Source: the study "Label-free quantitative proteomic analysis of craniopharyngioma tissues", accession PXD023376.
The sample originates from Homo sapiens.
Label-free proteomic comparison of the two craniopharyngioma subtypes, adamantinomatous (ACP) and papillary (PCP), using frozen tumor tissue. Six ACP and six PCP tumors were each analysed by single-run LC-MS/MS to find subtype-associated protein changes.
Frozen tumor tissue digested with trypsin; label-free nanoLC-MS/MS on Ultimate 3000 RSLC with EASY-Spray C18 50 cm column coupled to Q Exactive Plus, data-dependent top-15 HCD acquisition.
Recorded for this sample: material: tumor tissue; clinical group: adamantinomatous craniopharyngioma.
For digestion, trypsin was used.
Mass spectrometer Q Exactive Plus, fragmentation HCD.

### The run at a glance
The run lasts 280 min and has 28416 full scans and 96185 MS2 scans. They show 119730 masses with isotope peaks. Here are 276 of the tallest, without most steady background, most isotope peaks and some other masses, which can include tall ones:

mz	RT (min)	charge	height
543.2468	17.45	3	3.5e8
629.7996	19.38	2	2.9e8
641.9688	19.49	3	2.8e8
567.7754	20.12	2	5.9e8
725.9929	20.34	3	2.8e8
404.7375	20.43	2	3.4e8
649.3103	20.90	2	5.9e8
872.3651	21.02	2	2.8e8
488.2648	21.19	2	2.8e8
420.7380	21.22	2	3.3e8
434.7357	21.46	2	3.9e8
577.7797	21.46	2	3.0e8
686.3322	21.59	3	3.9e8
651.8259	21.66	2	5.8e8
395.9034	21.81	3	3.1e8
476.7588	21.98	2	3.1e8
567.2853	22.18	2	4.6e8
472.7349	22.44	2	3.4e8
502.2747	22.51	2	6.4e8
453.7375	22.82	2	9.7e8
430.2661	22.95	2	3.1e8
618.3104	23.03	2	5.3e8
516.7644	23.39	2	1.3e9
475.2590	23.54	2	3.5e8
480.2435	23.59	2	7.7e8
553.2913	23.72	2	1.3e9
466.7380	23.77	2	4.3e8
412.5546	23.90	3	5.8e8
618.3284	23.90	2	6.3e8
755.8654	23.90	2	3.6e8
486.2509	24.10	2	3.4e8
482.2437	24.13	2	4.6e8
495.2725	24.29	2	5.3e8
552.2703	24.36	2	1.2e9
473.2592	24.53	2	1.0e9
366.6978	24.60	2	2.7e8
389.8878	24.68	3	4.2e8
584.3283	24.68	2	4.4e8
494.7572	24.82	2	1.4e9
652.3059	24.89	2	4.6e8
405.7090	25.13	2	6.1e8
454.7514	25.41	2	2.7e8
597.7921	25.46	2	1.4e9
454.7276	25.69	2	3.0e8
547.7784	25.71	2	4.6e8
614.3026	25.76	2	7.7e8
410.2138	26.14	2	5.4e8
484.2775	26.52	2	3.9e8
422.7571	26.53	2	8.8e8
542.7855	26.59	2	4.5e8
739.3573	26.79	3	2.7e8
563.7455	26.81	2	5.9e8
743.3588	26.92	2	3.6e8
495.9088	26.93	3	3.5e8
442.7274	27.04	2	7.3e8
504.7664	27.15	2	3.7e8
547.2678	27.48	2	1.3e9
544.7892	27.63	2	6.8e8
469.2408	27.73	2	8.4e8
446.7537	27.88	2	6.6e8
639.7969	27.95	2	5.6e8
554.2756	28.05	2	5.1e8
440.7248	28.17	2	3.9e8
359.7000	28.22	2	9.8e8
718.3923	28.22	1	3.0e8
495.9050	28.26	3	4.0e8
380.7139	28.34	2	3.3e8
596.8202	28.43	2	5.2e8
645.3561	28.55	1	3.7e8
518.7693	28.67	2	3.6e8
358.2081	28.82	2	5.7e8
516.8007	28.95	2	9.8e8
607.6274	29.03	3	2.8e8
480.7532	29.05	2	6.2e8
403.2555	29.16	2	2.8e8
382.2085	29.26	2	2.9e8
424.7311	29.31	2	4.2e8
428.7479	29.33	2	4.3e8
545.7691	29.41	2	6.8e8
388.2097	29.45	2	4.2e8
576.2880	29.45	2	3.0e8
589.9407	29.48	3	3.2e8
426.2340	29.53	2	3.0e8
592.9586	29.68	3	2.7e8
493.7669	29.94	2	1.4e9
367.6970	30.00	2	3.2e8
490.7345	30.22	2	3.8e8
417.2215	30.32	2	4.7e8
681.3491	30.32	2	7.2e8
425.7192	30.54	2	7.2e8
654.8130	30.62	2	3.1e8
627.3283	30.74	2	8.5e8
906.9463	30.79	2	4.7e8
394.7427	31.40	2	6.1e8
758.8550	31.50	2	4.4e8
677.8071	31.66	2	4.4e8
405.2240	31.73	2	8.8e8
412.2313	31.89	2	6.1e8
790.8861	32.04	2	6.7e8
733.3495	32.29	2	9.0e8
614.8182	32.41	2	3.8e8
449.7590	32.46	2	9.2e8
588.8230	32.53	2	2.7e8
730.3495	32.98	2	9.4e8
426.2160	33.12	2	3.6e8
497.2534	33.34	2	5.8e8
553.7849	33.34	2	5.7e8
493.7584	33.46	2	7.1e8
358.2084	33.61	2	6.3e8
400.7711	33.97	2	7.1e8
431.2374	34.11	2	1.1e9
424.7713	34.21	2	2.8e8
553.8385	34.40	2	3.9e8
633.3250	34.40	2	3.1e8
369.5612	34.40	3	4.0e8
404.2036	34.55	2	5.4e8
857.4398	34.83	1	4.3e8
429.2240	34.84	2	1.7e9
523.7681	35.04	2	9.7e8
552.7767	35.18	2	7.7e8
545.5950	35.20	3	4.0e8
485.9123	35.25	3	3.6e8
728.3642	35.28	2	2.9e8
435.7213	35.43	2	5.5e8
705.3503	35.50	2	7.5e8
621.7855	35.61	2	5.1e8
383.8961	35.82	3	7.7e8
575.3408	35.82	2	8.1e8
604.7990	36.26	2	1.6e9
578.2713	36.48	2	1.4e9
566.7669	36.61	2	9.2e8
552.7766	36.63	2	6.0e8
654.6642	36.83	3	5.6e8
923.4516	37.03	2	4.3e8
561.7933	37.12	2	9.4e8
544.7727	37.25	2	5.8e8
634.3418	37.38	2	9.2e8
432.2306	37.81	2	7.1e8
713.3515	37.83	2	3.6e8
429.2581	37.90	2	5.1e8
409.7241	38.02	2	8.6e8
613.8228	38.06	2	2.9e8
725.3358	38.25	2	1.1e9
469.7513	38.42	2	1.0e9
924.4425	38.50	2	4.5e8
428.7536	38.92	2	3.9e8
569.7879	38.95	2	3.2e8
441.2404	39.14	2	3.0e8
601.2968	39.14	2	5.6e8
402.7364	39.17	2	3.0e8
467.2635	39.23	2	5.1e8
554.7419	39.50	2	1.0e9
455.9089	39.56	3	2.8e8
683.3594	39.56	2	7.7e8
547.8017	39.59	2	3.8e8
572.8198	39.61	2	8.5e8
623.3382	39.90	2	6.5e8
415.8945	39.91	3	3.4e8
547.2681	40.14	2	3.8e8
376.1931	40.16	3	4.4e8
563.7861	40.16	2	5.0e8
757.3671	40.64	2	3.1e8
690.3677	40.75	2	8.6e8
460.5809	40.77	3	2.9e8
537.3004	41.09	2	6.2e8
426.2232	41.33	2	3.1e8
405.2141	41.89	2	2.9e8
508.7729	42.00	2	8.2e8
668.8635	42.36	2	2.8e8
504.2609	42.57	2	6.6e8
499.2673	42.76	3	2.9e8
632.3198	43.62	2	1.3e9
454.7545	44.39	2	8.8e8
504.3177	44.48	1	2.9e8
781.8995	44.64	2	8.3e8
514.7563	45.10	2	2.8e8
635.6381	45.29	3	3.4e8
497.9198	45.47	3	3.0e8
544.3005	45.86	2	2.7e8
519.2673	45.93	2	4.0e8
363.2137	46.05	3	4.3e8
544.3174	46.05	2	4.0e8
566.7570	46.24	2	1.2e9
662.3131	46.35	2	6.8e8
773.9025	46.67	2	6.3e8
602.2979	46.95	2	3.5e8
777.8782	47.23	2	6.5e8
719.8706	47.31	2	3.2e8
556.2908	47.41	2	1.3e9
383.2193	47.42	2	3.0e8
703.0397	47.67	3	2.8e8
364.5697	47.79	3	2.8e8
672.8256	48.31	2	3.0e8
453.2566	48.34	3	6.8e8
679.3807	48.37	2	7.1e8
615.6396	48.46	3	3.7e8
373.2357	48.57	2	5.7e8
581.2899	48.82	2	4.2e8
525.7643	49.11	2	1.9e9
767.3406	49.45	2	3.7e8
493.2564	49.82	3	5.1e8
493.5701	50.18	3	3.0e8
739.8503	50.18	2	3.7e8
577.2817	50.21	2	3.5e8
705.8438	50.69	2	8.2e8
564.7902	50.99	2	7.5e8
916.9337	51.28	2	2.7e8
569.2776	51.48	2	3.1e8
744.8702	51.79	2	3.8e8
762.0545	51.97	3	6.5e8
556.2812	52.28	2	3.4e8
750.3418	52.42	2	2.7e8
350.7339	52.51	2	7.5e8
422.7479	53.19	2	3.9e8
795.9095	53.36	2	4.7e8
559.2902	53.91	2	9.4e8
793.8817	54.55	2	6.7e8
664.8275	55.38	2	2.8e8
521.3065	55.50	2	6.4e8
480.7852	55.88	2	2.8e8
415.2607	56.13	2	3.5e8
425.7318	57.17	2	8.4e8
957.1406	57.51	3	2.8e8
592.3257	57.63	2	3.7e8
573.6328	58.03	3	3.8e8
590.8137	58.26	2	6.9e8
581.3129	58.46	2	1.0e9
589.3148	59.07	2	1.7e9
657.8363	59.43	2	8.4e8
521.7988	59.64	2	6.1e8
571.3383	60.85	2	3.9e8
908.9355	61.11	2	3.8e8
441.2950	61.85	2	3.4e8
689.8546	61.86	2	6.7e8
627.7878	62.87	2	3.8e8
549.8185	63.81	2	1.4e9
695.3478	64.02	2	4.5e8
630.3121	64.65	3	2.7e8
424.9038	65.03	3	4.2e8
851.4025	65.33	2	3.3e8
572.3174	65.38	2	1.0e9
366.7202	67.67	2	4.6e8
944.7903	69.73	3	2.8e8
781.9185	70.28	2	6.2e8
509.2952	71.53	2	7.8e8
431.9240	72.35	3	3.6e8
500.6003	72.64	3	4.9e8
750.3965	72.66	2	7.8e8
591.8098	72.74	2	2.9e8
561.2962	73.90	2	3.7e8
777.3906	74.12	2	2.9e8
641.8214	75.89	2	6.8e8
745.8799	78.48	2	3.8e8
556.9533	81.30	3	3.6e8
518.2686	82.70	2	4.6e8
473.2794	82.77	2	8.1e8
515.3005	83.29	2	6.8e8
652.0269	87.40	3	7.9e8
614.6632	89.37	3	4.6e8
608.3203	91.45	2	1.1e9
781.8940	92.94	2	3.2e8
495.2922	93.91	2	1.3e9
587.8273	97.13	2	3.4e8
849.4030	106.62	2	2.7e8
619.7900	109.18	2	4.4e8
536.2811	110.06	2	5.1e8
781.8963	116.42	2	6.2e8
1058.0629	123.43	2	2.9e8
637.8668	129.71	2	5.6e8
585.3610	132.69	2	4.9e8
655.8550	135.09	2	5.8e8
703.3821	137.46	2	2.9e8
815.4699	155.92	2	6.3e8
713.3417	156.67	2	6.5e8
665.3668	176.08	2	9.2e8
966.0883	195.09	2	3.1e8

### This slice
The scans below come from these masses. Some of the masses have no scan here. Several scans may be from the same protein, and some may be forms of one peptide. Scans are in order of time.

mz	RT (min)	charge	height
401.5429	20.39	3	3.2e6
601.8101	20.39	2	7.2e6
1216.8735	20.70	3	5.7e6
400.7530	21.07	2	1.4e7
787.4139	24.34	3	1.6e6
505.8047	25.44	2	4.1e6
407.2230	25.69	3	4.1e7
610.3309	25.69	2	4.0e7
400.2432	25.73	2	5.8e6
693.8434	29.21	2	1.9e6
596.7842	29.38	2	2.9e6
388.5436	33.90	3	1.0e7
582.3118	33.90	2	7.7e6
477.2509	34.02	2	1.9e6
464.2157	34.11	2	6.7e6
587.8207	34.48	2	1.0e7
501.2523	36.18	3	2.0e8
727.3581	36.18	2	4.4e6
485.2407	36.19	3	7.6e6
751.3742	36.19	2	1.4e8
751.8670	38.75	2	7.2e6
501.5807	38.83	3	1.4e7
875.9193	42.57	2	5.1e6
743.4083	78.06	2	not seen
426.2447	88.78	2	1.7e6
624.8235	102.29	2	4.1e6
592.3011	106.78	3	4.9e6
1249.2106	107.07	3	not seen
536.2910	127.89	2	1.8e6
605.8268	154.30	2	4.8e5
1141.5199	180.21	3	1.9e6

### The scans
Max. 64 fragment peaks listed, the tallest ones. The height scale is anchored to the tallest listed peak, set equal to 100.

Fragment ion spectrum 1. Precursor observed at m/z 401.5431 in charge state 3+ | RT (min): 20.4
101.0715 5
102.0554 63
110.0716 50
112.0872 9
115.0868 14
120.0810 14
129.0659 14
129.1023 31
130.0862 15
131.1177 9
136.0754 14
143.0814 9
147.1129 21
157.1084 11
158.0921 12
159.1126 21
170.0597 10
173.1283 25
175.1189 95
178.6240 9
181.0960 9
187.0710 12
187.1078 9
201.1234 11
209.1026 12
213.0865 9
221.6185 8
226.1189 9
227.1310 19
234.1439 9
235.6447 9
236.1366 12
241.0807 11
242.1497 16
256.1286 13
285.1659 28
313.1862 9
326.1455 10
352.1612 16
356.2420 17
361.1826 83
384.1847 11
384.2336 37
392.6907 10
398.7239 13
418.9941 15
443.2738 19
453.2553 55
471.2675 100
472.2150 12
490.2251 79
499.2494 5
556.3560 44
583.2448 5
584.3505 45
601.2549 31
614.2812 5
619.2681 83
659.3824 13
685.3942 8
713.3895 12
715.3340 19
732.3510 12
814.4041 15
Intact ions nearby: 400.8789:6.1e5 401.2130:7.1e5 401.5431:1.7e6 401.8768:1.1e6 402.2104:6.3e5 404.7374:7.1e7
Peak identities:
- 101.0715: imm Q
- 102.0554: imm E
- 112.0872: imm R-NH3
- 157.1084: y1-H2O
- 158.0921: y1-NH3
- 159.1126: int VS-CO
- 173.1283: int SI-CO
- 175.1189: y1
- 181.0960: y3++
- 187.0710: int EG
- 187.1078: int VS
- 201.1234: int SI
- 227.1310: b4-H2O++
- 236.1366: b4++
- 285.1659: b2
- 356.2420: a3
- 361.1826: y3
- 384.2336: b3
- 443.2738: a4
- 453.2553: b4-H2O
- 471.2675: b4
- 472.2150: y4-H2O
- 490.2251: y4
- 556.3560: a5
- 584.3505: b5
- 601.2549: y5-H2O
- 619.2681: y5
- 685.3942: a6
- 713.3895: b6
- 732.3510: y6
Suggested sequence: RQVSIEEGER
Chance of being right: 99%
Competing matches: none found
Protein: Ras-related protein Rab-6A (RAB6A, P20340) (or a close relative)

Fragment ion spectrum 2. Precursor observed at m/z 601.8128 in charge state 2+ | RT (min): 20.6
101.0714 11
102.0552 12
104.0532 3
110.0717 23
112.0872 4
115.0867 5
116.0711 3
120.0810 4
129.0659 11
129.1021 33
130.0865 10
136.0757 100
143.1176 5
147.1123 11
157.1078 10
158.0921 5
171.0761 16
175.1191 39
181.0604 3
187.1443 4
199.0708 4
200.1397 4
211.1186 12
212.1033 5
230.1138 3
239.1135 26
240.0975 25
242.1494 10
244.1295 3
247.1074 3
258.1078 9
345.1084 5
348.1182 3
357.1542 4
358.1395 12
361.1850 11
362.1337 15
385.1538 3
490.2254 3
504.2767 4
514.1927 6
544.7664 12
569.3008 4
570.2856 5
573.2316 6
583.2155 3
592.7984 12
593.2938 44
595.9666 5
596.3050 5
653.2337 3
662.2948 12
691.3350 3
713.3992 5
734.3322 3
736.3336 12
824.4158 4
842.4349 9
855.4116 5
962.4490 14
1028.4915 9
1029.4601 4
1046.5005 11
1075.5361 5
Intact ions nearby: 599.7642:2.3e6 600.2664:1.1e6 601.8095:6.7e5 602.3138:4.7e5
Same neutral mass as scan 1, at another charge and at about the same time. The peaks in common include scan 1's b6, y1, y3 and y4.
Peak identities:
- 101.0714: imm Q
- 102.0552: imm E
- 112.0872: imm R-NH3
- 157.1078: y1-H2O
- 158.0921: y1-NH3
- 175.1191: y1
- 361.1850: y3
- 490.2254: y4
- 592.7984: precursor-H2O++
- 593.2938: precursor-NH3++
- 713.3992: b6
- 824.4158: b7-H2O
- 842.4349: b7
- 1028.4915: b9
- 1046.5005: y9
Suggested sequence: RQVSIEEGER
Chance of being right: 90%
Competing matches: none found
Protein: Ras-related protein Rab-6A (RAB6A, P20340) (or a close relative)

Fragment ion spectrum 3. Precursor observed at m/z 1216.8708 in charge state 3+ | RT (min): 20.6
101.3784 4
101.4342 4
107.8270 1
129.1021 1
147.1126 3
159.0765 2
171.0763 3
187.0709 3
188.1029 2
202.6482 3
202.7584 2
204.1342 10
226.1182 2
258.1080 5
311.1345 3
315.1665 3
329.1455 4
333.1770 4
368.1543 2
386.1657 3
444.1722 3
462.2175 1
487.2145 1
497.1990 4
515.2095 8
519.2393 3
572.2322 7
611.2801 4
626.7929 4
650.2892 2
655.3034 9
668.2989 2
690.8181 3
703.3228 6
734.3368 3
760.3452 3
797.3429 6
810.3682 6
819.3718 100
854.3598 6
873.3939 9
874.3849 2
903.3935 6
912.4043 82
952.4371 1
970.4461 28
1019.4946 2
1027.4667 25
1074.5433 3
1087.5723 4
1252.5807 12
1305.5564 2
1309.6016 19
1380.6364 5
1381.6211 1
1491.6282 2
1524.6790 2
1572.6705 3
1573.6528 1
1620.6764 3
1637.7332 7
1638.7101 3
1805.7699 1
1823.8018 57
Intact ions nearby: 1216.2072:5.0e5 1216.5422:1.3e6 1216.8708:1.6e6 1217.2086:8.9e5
Peak identities:
- 129.1021: y1-H2O
- 147.1126: y1
- 159.0765: a2
- 187.0709: b2
- 1027.4667: b10
- 1252.5807: b12
- 1381.6211: b13
Suggested sequence: EGVIEPDTDAPQEMGDENAEITEEVMDQANDKK via the M+1 peak
Chance of being right: 35%
Competing matches: none found
Protein: Putative protein FAM10A4 (ST13P4, Q8IZP2), if the peptide is right

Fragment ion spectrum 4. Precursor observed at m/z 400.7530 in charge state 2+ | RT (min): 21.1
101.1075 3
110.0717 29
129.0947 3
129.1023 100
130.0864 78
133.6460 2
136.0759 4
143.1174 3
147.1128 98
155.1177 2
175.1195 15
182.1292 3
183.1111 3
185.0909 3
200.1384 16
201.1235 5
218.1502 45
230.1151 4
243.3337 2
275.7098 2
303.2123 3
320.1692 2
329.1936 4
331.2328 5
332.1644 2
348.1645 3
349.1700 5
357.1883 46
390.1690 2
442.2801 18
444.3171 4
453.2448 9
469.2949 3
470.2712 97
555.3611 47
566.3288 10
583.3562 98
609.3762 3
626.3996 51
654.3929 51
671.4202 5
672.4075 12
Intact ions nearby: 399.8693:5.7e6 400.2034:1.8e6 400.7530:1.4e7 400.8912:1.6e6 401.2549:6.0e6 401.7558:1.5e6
Peak identities:
- 101.1075: imm K
- 129.1023: y1-H2O
- 130.0864: y1-NH3
- 147.1128: y1
- 200.1384: y2-H2O
- 201.1235: y2-NH3
- 218.1502: y2
- 329.1936: a3
- 331.2328: y3
- 357.1883: b3
- 442.2801: a4
- 444.3171: y4
- 453.2448: b4-NH3
- 470.2712: b4
- 555.3611: a5
- 566.3288: b5-NH3
- 583.3562: b5
- 626.3996: a6
- 654.3929: b6
Suggested sequence: RAEILAK
Chance of being right: 60%
Competing matches: none found

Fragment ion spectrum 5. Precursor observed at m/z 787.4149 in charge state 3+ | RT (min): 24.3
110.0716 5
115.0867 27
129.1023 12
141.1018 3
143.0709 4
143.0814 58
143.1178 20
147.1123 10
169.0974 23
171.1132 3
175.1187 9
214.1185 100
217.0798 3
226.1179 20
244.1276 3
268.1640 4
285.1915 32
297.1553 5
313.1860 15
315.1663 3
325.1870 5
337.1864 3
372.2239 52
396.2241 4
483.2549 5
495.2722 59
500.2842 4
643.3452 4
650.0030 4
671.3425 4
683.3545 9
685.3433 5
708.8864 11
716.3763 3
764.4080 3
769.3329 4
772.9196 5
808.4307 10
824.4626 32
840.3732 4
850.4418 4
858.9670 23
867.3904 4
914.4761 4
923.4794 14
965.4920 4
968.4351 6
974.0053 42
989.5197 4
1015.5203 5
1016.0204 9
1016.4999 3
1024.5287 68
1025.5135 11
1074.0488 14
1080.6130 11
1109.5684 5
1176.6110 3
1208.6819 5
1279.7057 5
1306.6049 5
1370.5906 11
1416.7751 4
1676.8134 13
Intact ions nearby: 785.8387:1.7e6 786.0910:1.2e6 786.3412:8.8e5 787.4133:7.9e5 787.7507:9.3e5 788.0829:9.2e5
Peak identities:
- 110.0716: imm H
- 115.0867: a2
- 129.1023: y1-H2O
- 143.0814: b2
- 143.1178: int AV-CO
- 147.1123: y1
- 171.1132: int AV
- 214.1185: b3
- 226.1179: int PQ
- 285.1915: a4
- 313.1860: b4
- 325.1870: int PQV
- 372.2239: y3
- 396.2241: b5-H2O
- 483.2549: y4-NH3
- 500.2842: y4
- 708.8864: y13++
- 716.3763: y20+++
- 764.4080: y14-NH3++
- 772.9196: y14++
- 808.4307: y15++
- 824.4626: y7
- 850.4418: y16-NH3++
- 858.9670: y16++
- 914.4761: y17-H2O++
- 923.4794: y17++
- 965.4920: y18-NH3++
- 974.0053: y18++
- 1015.5203: y19-H2O++
- 1016.0204: y19-NH3++
- 1024.5287: y19++
- 1074.0488: y20++
- 1080.6130: y10
- 1109.5684: y21++
- 1208.6819: y11
- 1279.7057: y12
- 1416.7751: y13
Suggested sequence: AAAVTTETAQHAQGAKPQVQPQK
Chance of being right: 99%
Competing matches: none found
Protein: Ferrochelatase, mitochondrial (FECH, P22830)

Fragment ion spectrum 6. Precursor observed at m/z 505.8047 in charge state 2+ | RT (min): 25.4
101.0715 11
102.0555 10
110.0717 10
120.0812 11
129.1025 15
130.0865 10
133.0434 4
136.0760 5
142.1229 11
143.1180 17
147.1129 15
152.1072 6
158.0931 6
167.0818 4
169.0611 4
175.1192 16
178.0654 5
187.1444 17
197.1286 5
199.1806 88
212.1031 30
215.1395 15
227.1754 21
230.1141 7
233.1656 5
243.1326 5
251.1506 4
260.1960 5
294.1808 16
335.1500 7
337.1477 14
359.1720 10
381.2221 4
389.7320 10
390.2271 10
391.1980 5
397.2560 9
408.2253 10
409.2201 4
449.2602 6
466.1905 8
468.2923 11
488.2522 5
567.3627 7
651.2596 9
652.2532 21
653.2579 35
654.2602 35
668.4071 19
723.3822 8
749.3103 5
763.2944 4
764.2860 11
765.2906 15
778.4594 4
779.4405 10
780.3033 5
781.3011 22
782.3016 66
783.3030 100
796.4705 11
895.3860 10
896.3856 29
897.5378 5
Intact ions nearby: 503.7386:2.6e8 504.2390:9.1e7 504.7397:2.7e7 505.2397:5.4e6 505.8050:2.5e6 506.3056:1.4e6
Peak identities:
- 101.0715: imm Q
- 110.0717: imm H
- 129.1025: y1-H2O
- 130.0865: y1-NH3
- 147.1129: y1
- 187.1444: a2
- 197.1286: b2-H2O
- 215.1395: b2
- 260.1960: y2
- 389.7320: y7-H2O++
- 390.2271: y7-NH3++
- 397.2560: y3
- 449.2602: y8++
- 468.2923: y4
- 567.3627: y5
- 668.4071: y6
- 778.4594: y7-H2O
- 779.4405: y7-NH3
- 796.4705: y7
Suggested sequence: LTQTVAHLK
Chance of being right: 99%
Competing matches: none found
Protein: Ubiquitin-like protein ISG15 (ISG15, P05161)

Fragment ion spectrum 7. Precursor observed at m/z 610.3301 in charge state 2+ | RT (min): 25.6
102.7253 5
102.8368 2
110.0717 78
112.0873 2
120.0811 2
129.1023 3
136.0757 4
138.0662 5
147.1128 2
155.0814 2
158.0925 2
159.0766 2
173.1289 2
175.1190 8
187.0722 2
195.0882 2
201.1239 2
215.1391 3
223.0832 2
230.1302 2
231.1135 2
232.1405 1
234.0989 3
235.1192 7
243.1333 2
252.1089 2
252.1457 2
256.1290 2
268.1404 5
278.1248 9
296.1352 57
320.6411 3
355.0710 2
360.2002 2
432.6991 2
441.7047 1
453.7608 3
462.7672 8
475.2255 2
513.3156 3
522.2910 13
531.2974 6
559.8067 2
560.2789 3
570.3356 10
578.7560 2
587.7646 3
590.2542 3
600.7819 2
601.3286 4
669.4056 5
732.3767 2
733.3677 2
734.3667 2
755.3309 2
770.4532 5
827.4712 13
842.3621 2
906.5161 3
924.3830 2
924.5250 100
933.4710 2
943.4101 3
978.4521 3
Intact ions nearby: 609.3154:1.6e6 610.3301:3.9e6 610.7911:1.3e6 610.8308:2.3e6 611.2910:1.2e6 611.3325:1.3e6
Peak identities:
- 110.0717: imm H
- 112.0873: imm R-NH3
- 155.0814: int PG
- 158.0925: y1-NH3
- 159.0766: b2
- 173.1289: int TV-CO
- 175.1190: y1
- 195.0882: int GH
- 201.1239: int TV
- 235.1192: int HP
- 256.1290: int PGT
- 268.1404: a3
- 278.1248: b3-H2O
- 296.1352: b3
- 453.7608: y10-H2O++
- 462.7672: y10++
- 513.3156: y5
- 522.2910: y11-H2O++
- 531.2974: y11++
- 559.8067: y12++
- 570.3356: y6
- 601.3286: precursor-H2O++
- 669.4056: y7
- 770.4532: y8
- 827.4712: y9
- 906.5161: y10-H2O
- 924.5250: y10
Suggested sequence: TGHPGTVGPAGIR
Chance of being right: 99%
Competing matches: none found
Protein: Collagen alpha-2(I) chain (COL1A2, P08123)

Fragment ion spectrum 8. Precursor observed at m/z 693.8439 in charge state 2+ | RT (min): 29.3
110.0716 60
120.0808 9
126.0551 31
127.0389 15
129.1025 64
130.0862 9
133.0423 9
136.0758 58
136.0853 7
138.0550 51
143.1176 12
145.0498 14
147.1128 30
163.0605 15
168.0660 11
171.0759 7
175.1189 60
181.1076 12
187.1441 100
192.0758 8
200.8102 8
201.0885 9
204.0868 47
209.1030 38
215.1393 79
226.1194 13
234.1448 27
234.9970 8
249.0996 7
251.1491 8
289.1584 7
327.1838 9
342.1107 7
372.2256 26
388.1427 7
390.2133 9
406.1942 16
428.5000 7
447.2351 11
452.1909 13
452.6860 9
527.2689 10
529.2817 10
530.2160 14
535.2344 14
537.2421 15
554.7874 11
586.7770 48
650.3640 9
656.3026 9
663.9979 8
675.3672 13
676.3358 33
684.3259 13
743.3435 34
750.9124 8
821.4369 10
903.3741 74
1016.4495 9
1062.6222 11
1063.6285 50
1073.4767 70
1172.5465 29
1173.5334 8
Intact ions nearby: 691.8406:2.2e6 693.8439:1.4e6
Peak identities:
- 110.0716: imm H
- 133.0423: imm C(cam)
- 175.1189: y1
- 187.1441: a2
- 215.1393: b2
- 390.2133: y3
- 452.1909: y7++
- 527.2689: y4
- 537.2421: y9++
- 586.7770: y10++
- 743.3435: y6
- 903.3741: y7
- 1016.4495: y8
- 1073.4767: y9
- 1172.5465: y10
Suggested sequence: TLVGIC[Carbamidomethyl]SEHQSR
Chance of being right: 99%
Competing matches: none found
Protein: Protein unc-45 homolog A (UNC45A, Q9H3U1)

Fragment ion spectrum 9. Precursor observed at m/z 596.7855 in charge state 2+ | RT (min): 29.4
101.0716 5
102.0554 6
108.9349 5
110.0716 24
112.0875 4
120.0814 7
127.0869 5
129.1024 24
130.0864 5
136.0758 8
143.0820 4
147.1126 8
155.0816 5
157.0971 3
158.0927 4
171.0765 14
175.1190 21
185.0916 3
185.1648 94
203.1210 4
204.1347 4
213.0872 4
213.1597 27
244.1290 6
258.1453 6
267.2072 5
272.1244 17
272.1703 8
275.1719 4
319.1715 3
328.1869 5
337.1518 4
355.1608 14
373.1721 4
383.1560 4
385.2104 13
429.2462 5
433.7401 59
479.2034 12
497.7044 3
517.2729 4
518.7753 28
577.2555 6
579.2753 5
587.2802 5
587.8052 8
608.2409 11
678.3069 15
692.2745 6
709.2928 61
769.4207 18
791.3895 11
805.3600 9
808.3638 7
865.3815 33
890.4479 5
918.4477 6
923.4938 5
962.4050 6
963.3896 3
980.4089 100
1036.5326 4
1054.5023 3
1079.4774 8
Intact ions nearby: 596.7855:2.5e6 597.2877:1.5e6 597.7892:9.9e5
Peak identities:
- 102.0554: imm E
- 112.0875: imm R-NH3
- 129.1024: int GV-CO
- 157.0971: int GV
- 158.0927: y1-NH3
- 175.1190: y1
- 185.1648: a2
- 213.1597: b2
- 258.1453: int GVT
- 272.1244: int VDG
- 319.1715: y3
- 328.1869: b3
- 373.1721: int DGVT
- 385.2104: b4
- 479.2034: y4
- 608.2409: y5
- 709.2928: y6
- 808.3638: y7
- 865.3815: y8
- 962.4050: y9-H2O
- 963.3896: y9-NH3
- 980.4089: y9
- 1079.4774: y10
Suggested sequence: LVDGVTEC[Carbamidomethyl]SGR
Chance of being right: 99%
Competing matches: none found
Protein: Scavenger receptor cysteine-rich type 1 protein M130 (CD163, Q86VB7)

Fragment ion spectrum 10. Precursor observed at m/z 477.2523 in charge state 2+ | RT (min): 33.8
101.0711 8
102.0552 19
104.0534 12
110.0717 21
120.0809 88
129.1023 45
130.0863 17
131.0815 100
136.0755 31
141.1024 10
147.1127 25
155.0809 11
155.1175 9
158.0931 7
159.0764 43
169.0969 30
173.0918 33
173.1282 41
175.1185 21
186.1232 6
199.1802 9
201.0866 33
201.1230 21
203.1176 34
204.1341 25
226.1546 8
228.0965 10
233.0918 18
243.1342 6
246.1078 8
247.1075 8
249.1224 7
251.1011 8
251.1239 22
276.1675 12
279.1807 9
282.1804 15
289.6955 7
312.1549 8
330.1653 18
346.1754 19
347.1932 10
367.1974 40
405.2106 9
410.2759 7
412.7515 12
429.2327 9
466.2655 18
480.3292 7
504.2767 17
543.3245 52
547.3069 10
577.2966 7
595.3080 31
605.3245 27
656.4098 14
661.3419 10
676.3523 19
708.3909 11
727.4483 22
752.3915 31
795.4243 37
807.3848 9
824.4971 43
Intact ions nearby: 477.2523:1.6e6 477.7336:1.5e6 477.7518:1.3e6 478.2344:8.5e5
Peak identities:
- 102.0552: imm E
- 129.1023: y1-H2O
- 130.0863: y1-NH3
- 131.0815: a2
- 136.0755: imm Y
- 147.1127: y1
- 159.0764: b2
- 186.1232: y2-H2O
- 204.1341: y2
- 228.0965: b3-H2O
- 246.1078: b3
- 312.1549: int SLE-H2O
- 330.1653: int SLE
- 367.1974: y3
- 429.2327: int SLEV
- 466.2655: y4
- 577.2966: y5-H2O
- 595.3080: y5
- 708.3909: y6
- 795.4243: y7
- 807.3848: b8
Suggested sequence: SASLEVYGK
Chance of being right: 99%
Competing matches: none found
Protein: Ammonium transporter Rh type C (RHCG, Q9UBD6)

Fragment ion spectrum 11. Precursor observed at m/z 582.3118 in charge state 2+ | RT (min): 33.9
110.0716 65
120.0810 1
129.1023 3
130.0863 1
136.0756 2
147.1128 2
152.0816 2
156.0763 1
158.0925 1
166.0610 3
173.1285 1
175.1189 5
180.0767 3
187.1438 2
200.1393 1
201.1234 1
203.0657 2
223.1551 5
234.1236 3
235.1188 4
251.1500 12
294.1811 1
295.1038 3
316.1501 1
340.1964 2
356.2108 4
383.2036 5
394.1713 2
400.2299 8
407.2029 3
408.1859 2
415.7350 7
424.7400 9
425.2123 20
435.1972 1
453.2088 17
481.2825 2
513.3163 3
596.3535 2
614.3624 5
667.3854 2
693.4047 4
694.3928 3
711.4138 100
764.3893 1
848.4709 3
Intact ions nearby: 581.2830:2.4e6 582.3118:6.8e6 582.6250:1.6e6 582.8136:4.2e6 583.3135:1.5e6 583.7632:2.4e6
Peak identities:
- 110.0716: imm H
- 158.0925: y1-NH3
- 175.1189: y1
- 203.0657: b2
- 223.1551: int LH-CO
- 235.1188: int HP
- 251.1500: int LH
- 316.1501: b3
- 356.2108: y7++
- 383.2036: y4-NH3
- 400.2299: y4
- 415.7350: y8-H2O++
- 424.7400: y8++
- 425.2123: a4
- 435.1972: b4-H2O
- 453.2088: b4
- 481.2825: y9++
- 513.3163: y5
- 596.3535: y6-H2O
- 614.3624: y6
- 693.4047: y7-H2O
- 694.3928: y7-NH3
- 711.4138: y7
- 764.3893: b7
- 848.4709: y8
Suggested sequence: SDLHPTLPAGR
Chance of being right: 99%
Competing matches: none found
Protein: Cell cycle control protein 50A (TMEM30A, Q9NV96)

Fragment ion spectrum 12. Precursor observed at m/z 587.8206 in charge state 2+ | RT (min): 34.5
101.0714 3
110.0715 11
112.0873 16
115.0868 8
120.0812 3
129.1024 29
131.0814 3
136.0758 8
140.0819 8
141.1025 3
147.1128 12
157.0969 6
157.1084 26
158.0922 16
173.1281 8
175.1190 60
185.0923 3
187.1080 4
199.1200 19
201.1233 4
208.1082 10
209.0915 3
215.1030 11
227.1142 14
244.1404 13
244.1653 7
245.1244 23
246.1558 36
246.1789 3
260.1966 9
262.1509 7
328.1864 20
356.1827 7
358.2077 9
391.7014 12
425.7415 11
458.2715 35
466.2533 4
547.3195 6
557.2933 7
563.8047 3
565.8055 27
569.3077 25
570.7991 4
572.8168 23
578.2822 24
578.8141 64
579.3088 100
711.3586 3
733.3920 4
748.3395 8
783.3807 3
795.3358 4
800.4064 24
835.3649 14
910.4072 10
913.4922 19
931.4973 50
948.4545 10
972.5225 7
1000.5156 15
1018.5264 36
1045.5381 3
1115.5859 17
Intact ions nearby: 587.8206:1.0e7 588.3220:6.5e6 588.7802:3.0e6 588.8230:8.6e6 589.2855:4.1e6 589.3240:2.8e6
Peak identities:
- 112.0873: imm R-NH3
- 157.0969: int SP-CO
- 157.1084: y1-H2O
- 158.0922: y1-NH3
- 173.1281: int LS-CO
- 175.1190: y1
- 185.0923: int SP
- 201.1233: int LS
- 227.1142: b2-NH3
- 244.1404: b2
- 245.1244: y2-NH3
- 262.1509: y2
- 356.1827: b6-H2O++
- 358.2077: y3-NH3
- 391.7014: b7-H2O++
- 466.2533: y8++
- 547.3195: y5
- 578.8141: precursor-H2O++
- 579.3088: precursor-NH3++
- 711.3586: b6-H2O
- 733.3920: y6
- 783.3807: b7-NH3
- 800.4064: b7
- 913.4922: b8
- 931.4973: y8
- 972.5225: a9
- 1000.5156: b9
- 1018.5264: y9
Suggested sequence: RSPTWTALSR
Chance of being right: 99%
Competing matches: none found
Protein: Sodium/potassium-transporting ATPase subunit alpha-2 (ATP1A2, P50993)

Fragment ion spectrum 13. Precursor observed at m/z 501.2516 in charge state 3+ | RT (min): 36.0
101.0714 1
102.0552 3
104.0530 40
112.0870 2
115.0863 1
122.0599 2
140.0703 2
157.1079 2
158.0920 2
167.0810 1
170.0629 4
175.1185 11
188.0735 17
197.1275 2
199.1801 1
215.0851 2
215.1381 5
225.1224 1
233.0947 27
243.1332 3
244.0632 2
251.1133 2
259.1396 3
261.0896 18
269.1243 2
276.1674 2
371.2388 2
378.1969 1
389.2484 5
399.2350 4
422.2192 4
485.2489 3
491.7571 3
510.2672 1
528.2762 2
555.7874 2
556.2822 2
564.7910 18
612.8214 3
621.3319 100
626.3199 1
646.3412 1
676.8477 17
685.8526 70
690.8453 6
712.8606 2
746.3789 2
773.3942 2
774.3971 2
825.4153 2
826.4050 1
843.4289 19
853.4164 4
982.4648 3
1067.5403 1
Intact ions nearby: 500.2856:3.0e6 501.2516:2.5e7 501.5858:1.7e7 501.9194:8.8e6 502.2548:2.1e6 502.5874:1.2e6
Peak identities:
- 102.0552: imm E
- 104.0530: imm M
- 112.0870: imm R-NH3
- 157.1079: y1-H2O
- 158.0920: y1-NH3
- 175.1185: y1
- 197.1275: int IT-H2O
- 215.1381: int IT
- 225.1224: int EL-H2O
- 233.0947: a2
- 243.1332: int EL
- 259.1396: y2-NH3
- 261.0896: b2
- 276.1674: y2
- 371.2388: y3-H2O
- 389.2484: y3
- 399.2350: int LER
- 422.2192: y8++
- 491.7571: y9-NH3++
- 528.2762: int ELER
- 555.7874: y10-H2O++
- 556.2822: y10-NH3++
- 564.7910: y10++
- 612.8214: y11-NH3++
- 621.3319: y11++
- 676.8477: y12-H2O++
- 685.8526: y12++
- 746.3789: y7
- 825.4153: y8-H2O
- 826.4050: y8-NH3
- 843.4289: y8
Suggested sequence: MELERPGGNEITR
Chance of being right: 99%
Competing matches: none found
Protein: Fibrinogen alpha chain (FGA, P02671)

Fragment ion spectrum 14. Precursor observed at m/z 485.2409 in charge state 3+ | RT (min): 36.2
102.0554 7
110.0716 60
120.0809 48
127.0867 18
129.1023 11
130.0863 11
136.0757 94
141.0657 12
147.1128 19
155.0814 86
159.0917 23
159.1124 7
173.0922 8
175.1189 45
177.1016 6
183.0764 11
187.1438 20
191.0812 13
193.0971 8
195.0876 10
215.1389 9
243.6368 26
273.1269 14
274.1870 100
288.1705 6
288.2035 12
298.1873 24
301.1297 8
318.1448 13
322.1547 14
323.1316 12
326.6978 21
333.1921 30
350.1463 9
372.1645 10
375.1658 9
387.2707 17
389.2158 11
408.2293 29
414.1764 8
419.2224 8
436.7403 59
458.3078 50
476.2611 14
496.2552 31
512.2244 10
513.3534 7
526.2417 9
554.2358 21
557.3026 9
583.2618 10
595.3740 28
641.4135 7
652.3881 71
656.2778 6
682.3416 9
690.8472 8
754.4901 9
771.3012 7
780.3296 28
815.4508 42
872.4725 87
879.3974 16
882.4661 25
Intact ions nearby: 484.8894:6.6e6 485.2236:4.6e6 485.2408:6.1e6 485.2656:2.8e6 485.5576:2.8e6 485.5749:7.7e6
Peak identities:
- 102.0554: a1
- 110.0716: imm H
- 136.0757: imm Y
- 173.0922: a2
- 175.1189: y1
- 183.0764: b2-H2O
- 243.6368: y4++
- 274.1870: y2
- 372.1645: int AYH
- 389.2158: y3
- 554.2358: b5-H2O
- 557.3026: y5
- 780.3296: b7-H2O
- 879.3974: b8-H2O
- 882.4661: y8
Suggested sequence: EAAYHPEVAPDVR
Chance of being right: 99%
Competing matches: none found
Protein: Talin-1 (TLN1, Q9Y490)
Probably mixed in: FEHGGQDSVYWK (3+), giving y1 147.1128, y2 333.1921, b3 414.1764, y3 496.2552, b6 656.2778, b7 771.3012

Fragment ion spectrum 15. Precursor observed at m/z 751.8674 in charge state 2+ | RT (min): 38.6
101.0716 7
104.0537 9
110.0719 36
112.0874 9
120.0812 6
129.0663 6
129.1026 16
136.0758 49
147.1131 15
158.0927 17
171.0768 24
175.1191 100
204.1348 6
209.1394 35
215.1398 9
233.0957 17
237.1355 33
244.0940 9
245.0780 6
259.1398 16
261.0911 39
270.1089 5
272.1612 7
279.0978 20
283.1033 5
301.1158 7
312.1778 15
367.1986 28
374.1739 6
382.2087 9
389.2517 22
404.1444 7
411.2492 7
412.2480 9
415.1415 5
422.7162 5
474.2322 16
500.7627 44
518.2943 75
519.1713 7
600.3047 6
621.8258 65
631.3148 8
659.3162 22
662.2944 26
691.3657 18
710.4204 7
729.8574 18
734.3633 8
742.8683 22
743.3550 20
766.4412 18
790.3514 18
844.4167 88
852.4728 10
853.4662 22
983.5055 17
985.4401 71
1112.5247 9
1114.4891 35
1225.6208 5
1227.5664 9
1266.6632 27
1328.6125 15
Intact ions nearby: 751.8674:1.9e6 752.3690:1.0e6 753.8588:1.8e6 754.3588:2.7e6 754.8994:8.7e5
Compared with scan 13, this peptide measures about 0.99 Da heavier. Recurring here: scan 13's b2, y1 and y3. Moved by the same mass, divided by the ion's charge: that scan's y8 to 844.4167, y8++ to 422.7162, y11++ to 621.8258.
Peak identities:
- 104.0537: imm M
- 112.0874: imm R-NH3
- 158.0927: y1-NH3
- 175.1191: y1
- 215.1398: int IT
- 233.0957: a2
- 245.0780: int N[Deamidated]E
- 259.1398: y2-NH3
- 261.0911: b2
- 374.1739: b3
- 389.2517: y3
- 422.7162: y8++
- 500.7627: y9++
- 518.2943: y4
- 621.8258: y11++
- 659.3162: b5
- 742.8683: precursor-H2O++
- 743.3550: precursor-NH3++
- 844.4167: y8
- 985.4401: b9
- 1112.5247: y10-NH3
- 1114.4891: b10
- 1225.6208: y11-NH3
- 1227.5664: b11
- 1328.6125: b12
Suggested sequence: MELERPGGN[Deamidated]EITR
Chance of being right: 90%
Competing matches: none found
Protein: Fibrinogen alpha chain (FGA, P02671)

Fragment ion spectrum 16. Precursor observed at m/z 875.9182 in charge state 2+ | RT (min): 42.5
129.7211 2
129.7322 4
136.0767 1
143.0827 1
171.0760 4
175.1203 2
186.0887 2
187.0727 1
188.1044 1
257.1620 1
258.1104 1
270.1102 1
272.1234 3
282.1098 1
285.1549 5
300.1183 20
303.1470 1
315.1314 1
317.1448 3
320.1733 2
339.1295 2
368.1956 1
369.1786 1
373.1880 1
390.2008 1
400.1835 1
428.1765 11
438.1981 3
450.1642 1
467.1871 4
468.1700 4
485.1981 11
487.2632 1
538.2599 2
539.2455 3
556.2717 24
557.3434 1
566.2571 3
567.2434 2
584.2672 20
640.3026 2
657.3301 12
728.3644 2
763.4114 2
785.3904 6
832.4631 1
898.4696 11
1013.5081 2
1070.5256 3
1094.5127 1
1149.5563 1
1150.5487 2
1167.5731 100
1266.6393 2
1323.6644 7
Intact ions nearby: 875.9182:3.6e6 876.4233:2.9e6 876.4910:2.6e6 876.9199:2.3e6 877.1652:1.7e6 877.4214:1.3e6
Peak identities:
- 257.1620: y2-H2O
- 390.2008: y3
- 400.1835: a4
- 428.1765: b4
- 566.2571: b5-H2O
- 567.2434: b5-NH3
- 584.2672: b5
- 1070.5256: b10-H2O
- 1149.5563: y10-H2O
- 1150.5487: y10-NH3
- 1167.5731: y10
- 1323.6644: y11
Suggested sequence: ENSPRRGGSFLC[Carbamidomethyl]DQK
Chance of being right: 60%
Competing matches: none found
Protein: Microtubule cross-linking factor 1 (MTCL1, Q9Y4B5), if the peptide is right

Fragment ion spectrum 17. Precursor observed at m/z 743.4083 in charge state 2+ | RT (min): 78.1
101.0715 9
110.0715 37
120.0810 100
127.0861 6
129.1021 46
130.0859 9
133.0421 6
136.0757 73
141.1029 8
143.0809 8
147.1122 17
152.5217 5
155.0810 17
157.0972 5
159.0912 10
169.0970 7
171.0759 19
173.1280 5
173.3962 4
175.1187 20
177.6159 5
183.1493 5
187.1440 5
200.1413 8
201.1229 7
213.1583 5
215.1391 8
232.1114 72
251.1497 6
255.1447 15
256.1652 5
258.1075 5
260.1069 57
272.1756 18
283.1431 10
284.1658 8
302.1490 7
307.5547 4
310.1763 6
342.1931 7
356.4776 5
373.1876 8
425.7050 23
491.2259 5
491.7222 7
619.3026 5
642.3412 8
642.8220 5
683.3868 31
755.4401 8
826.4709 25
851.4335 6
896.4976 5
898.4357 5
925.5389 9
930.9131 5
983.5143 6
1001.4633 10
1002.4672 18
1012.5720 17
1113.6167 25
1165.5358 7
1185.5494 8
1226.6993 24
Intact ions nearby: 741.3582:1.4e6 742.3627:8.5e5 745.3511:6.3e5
Peak identities:
- 110.0715: imm H
- 129.1021: y1-H2O
- 130.0859: y1-NH3
- 133.0421: a1
- 147.1122: y1
- 232.1114: a2
- 260.1069: b2
- 284.1658: y2
- 373.1876: b3
- 755.4401: y7
- 826.4709: y8
- 925.5389: y9
- 1012.5720: y10
- 1113.6167: y11
- 1226.6993: y12
Suggested sequence: C[Carbamidomethyl]VLTSVAISSALHK
Chance of being right: 99%
Competing matches: none found
Protein: Ammonium transporter Rh type C (RHCG, Q9UBD6)

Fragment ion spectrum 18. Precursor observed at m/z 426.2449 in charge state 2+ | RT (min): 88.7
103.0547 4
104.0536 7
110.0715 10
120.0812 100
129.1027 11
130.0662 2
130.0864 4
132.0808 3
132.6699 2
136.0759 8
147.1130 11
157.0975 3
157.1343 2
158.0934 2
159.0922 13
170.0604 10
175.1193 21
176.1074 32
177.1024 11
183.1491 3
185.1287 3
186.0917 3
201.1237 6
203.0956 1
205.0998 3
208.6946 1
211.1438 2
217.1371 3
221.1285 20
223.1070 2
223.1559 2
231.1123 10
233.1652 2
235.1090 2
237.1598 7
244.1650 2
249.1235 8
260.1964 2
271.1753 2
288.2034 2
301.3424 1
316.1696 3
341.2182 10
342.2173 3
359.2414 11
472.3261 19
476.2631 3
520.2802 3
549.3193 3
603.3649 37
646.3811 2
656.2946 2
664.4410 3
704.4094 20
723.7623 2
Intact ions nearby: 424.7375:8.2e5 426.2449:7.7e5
Peak identities:
- 104.0536: imm M
- 120.0812: imm F
- 157.1343: int LA-CO
- 158.0934: y1-NH3
- 175.1193: y1
- 185.1287: int LA
- 221.1285: a2
- 231.1123: b2-H2O
- 249.1235: b2
- 271.1753: y2-NH3
- 288.2034: y2
- 316.1696: int MLA
- 342.2173: y3-NH3
- 359.2414: y3
- 472.3261: y4
- 603.3649: y5
- 704.4094: y6
Suggested sequence: FTMLALR
Chance of being right: 99%
Competing matches: none found
Protein: Cytochrome P450 2S1 (CYP2S1, Q96SQ9)

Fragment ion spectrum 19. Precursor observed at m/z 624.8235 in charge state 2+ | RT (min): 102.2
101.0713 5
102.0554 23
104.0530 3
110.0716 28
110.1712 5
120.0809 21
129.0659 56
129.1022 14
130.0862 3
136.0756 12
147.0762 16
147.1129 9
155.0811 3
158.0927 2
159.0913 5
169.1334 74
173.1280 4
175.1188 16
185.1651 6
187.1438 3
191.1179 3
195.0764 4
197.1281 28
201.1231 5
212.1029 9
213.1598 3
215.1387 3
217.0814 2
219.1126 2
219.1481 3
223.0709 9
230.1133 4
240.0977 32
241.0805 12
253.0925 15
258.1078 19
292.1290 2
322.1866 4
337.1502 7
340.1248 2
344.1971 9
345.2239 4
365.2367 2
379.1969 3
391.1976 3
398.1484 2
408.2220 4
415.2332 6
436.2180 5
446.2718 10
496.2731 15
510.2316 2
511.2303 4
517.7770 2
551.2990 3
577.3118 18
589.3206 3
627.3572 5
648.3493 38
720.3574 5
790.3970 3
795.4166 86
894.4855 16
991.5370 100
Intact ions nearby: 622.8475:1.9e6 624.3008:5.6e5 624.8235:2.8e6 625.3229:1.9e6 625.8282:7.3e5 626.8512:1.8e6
Peak identities:
- 101.0713: imm Q
- 102.0554: a1
- 104.0530: imm M
- 120.0809: imm F
- 158.0927: y1-NH3
- 169.1334: int PV-CO
- 175.1188: y1
- 191.1179: int FA-CO
- 197.1281: int PV
- 219.1126: int FA
- 230.1133: a2
- 240.0977: b2-H2O
- 241.0805: b2-NH3
- 258.1078: b2
- 337.1502: b3-H2O
- 344.1971: int PVF
- 345.2239: y3
- 415.2332: int PVFA
- 436.2180: b4-H2O
- 446.2718: y4
- 496.2731: y9++
- 551.2990: y10-H2O++
- 577.3118: y5
- 648.3493: y6
- 795.4166: y7
- 894.4855: y8
- 991.5370: y9
Suggested sequence: EQPVFAMTGLR
Chance of being right: 99%
Competing matches: none found
Protein: Acylglycerol kinase, mitochondrial (AGK, Q53H12)

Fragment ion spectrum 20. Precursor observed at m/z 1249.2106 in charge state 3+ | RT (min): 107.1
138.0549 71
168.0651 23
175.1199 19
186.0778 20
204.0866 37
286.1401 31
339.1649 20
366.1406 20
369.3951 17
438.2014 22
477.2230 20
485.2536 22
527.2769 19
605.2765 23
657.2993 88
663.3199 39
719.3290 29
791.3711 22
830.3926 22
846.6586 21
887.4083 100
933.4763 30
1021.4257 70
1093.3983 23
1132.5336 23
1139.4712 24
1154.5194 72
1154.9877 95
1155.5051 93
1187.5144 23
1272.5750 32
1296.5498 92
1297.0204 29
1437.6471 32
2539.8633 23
Peak identities:
- 175.1199: y1
- 339.1649: int AGPP[Oxidation]
- 477.2230: b5
- 485.2536: y3
- 605.2765: b6
- 657.2993: y5
- 719.3290: b16++
- 830.3926: b9
- 887.4083: b10
- 1021.4257: y19++
- 1139.4712: y9
- 1154.5194: b13
- 1154.9877: y22++
- 1296.5498: y25++
- 1437.6471: b16
Suggested sequence: GPQGHQGPAGPP[Oxidation]GP[Oxidation]P[Oxidation]GP[Oxidation]PGP[Oxidation]PGVSGGGYDFGYDGDFYR
Chance of being right: 10%
Competing matches: GPQGHQGPAGP[Oxidation]PGP[Oxidation]P[Oxidation]GPP[Oxidation]GP[Oxidation]PGVSGGGYDFGYDGDFYR, probability 10%; GPQGHQGPAGP[Oxidation]PGP[Oxidation]P[Oxidation]GP[Oxidation]PGPP[Oxidation]GVSGGGYDFGYDGDFYR, probability 10%
Protein: Collagen alpha-2(I) chain (COL1A2, P08123), if the peptide is right

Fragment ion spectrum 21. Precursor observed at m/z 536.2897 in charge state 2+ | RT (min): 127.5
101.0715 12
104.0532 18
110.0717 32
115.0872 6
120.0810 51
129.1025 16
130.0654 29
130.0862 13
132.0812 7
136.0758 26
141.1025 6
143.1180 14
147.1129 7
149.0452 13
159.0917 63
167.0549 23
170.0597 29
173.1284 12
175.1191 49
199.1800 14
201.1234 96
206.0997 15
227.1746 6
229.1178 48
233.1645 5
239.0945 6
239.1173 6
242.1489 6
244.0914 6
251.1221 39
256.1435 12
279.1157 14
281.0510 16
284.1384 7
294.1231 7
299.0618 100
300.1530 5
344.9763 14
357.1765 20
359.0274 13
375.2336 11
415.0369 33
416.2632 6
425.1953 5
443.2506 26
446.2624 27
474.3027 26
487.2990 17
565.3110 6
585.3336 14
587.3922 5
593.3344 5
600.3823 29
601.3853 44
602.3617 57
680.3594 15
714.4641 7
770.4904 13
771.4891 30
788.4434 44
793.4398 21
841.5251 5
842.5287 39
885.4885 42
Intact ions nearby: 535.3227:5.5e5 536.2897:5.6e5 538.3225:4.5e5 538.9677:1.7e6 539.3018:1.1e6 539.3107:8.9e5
Peak identities:
- 101.0715: imm Q
- 159.0917: imm W
- 175.1191: y1
- 256.1435: a2
- 284.1384: b2
- 375.2336: y3
- 443.2506: y7++
- 474.3027: y4
- 585.3336: y5-NH3
- 602.3617: y5
- 788.4434: y6
- 885.4885: y7
Suggested sequence: WPWQVSLR
Chance of being right: 99%
Competing matches: none found
Protein: Plasminogen (PLG, P00747) (or a close relative)
Probably mixed in: DLAGIIAIQR (2+), giving b2 229.1178, b3 300.1530, b4 357.1765, y3 416.2632, y4 487.2990, y5 600.3823, y7 770.4904, y8 841.5251

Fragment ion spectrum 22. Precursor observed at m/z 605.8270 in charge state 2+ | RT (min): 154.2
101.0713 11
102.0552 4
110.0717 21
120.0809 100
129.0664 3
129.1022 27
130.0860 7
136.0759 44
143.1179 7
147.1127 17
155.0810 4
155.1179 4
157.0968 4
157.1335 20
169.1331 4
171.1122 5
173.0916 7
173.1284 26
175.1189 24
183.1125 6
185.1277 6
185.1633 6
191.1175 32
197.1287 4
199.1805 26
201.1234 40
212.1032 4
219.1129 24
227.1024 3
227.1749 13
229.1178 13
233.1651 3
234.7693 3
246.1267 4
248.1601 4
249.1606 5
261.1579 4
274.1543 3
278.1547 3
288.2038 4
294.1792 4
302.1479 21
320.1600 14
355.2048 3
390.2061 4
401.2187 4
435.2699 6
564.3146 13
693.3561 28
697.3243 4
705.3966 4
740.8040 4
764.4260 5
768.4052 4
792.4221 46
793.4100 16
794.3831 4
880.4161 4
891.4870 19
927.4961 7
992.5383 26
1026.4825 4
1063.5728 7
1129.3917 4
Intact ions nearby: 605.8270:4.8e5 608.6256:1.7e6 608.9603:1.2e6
Peak identities:
- 102.0552: imm E
- 120.0809: imm F
- 155.0810: int AT-H2O
- 173.0916: int AT
- 173.1284: int TV-CO
- 175.1189: y1
- 183.1125: int TV-H2O
- 191.1175: a2
- 201.1234: int TV
- 219.1129: b2
- 229.1178: int VE
- 233.1651: int LF-CO
- 261.1579: int LF
- 302.1479: b3-H2O
- 320.1600: b3
- 401.2187: b4-H2O
- 435.2699: y3
- 564.3146: y4
- 693.3561: y5
- 792.4221: y6
- 891.4870: y7
- 992.5383: y8
- 1063.5728: y9
Suggested sequence: FATVVEELFR
Chance of being right: 99%
Competing matches: none found
Protein: Apoptosis regulator Bcl-2 (BCL2, P10415)

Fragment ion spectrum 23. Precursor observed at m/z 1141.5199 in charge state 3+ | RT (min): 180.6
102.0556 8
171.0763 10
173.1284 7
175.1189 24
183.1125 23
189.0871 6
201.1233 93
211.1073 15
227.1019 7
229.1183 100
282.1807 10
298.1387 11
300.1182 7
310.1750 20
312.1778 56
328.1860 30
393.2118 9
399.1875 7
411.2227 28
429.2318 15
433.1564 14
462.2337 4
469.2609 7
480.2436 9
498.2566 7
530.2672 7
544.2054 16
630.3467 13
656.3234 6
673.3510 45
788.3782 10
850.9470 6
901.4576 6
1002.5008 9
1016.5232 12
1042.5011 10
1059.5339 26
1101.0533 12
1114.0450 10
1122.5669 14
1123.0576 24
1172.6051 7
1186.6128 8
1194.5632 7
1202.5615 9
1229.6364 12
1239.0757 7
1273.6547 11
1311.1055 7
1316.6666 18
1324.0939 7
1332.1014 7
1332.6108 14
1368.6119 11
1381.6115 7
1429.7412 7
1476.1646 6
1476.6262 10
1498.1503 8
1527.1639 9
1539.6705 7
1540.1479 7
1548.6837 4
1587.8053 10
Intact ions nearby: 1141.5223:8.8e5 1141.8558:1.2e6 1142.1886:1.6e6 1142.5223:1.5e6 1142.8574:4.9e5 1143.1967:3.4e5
Peak identities:
- 102.0556: a1
- 171.0763: int TS-H2O
- 175.1189: y1
- 189.0871: int TS
- 201.1233: a2
- 211.1073: b2-H2O
- 227.1019: int PE
- 229.1183: b2
- 298.1387: int PEA
- 310.1750: b3-H2O
- 312.1778: y2
- 328.1860: b3
- 411.2227: b4-H2O
- 429.2318: b4
- 433.1564: int TSED
- 469.2609: y3
- 498.2566: b5-H2O
- 530.2672: y9++
- 544.2054: int PEAMD
- 656.3234: y5-NH3
- 673.3510: y5
- 788.3782: y6
- 850.9470: y16++
- 901.4576: y7
- 1002.5008: y8
- 1042.5011: y9-NH3
- 1059.5339: y9
- 1114.0450: y21-NH3++
- 1122.5669: y21++
- 1172.6051: y10
- 1202.5615: y22++
- 1229.6364: y11
- 1316.6666: y12
- 1332.1014: y25++
- 1332.6108: y25++ 13C
- 1429.7412: y13
- 1539.6705: y29-NH3++
- 1587.8053: y15
Suggested sequence: EVVTSEDGSDC[Carbamidomethyl]PEAMDLGTLSGIGTLDGFR[Deamidated]HR
Chance of being right: 90%
Competing matches: none found
Protein: Fibrinogen alpha chain (FGA, P02671)

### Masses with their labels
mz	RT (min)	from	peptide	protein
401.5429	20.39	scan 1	RQVSIEEGER	RAB6A (or a close relative)
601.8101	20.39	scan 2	RQVSIEEGER	RAB6A (or a close relative)
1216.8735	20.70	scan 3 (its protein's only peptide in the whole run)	EGVIEPDTDAPQEMGDENAEITEEVMDQANDKK via the M+1 peak (only a guess)	ST13P4, if the peptide is right (rests on one peptide)
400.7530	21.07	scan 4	RAEILAK (uncertain)	-
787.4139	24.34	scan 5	AAAVTTETAQHAQGAKPQVQPQK	FECH
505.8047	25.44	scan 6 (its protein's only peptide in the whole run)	LTQTVAHLK	ISG15 (rests on one peptide)
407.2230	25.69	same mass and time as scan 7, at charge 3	TGHPGTVGPAGIR	COL1A2
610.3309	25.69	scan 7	TGHPGTVGPAGIR	COL1A2
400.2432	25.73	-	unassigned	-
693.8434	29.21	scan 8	TLVGIC[Carbamidomethyl]SEHQSR	UNC45A
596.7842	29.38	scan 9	LVDGVTEC[Carbamidomethyl]SGR	CD163
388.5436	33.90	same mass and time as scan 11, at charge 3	SDLHPTLPAGR	TMEM30A
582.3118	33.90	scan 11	SDLHPTLPAGR	TMEM30A
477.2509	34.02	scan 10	SASLEVYGK	RHCG
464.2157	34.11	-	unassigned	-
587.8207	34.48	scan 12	RSPTWTALSR	ATP1A2
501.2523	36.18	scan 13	MELERPGGNEITR	FGA
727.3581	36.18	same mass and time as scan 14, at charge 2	EAAYHPEVAPDVR	TLN1
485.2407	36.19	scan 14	EAAYHPEVAPDVR	TLN1
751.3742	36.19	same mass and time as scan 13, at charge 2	MELERPGGNEITR	FGA
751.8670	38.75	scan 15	MELERPGGN[Deamidated]EITR	FGA
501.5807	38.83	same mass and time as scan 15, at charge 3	MELERPGGN[Deamidated]EITR	FGA
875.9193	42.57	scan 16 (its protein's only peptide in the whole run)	ENSPRRGGSFLC[Carbamidomethyl]DQK (uncertain)	MTCL1, if the peptide is right (rests on one peptide)
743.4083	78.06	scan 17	C[Carbamidomethyl]VLTSVAISSALHK	RHCG
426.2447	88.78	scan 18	FTMLALR	CYP2S1
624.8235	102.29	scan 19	EQPVFAMTGLR	AGK
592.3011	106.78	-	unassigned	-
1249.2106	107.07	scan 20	GPQGHQGPAGPP[Oxidation]GP[Oxidation]P[Oxidation]GP[Oxidation]PGP[Oxidation]PGVSGGGYDFGYDGDFYR (only a guess)	COL1A2, if the peptide is right
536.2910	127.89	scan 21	WPWQVSLR	PLG (or a close relative)
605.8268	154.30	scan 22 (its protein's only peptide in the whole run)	FATVVEELFR	BCL2 (rests on one peptide)
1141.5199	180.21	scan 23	EVVTSEDGSDC[Carbamidomethyl]PEAMDLGTLSGIGTLDGFR[Deamidated]HR	FGA

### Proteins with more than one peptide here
- Scans 10 and 17: 2 peptides of Ammonium transporter Rh type C (RHCG, Q9UBD6). These scans cover residues 260-273 and 361-369 of its 479 residues.
- Scans 13, 15 and 23: 2 peptides of Fibrinogen alpha chain (FGA, P02671). These scans cover residues 259-271 and 481-512 of its 866 residues.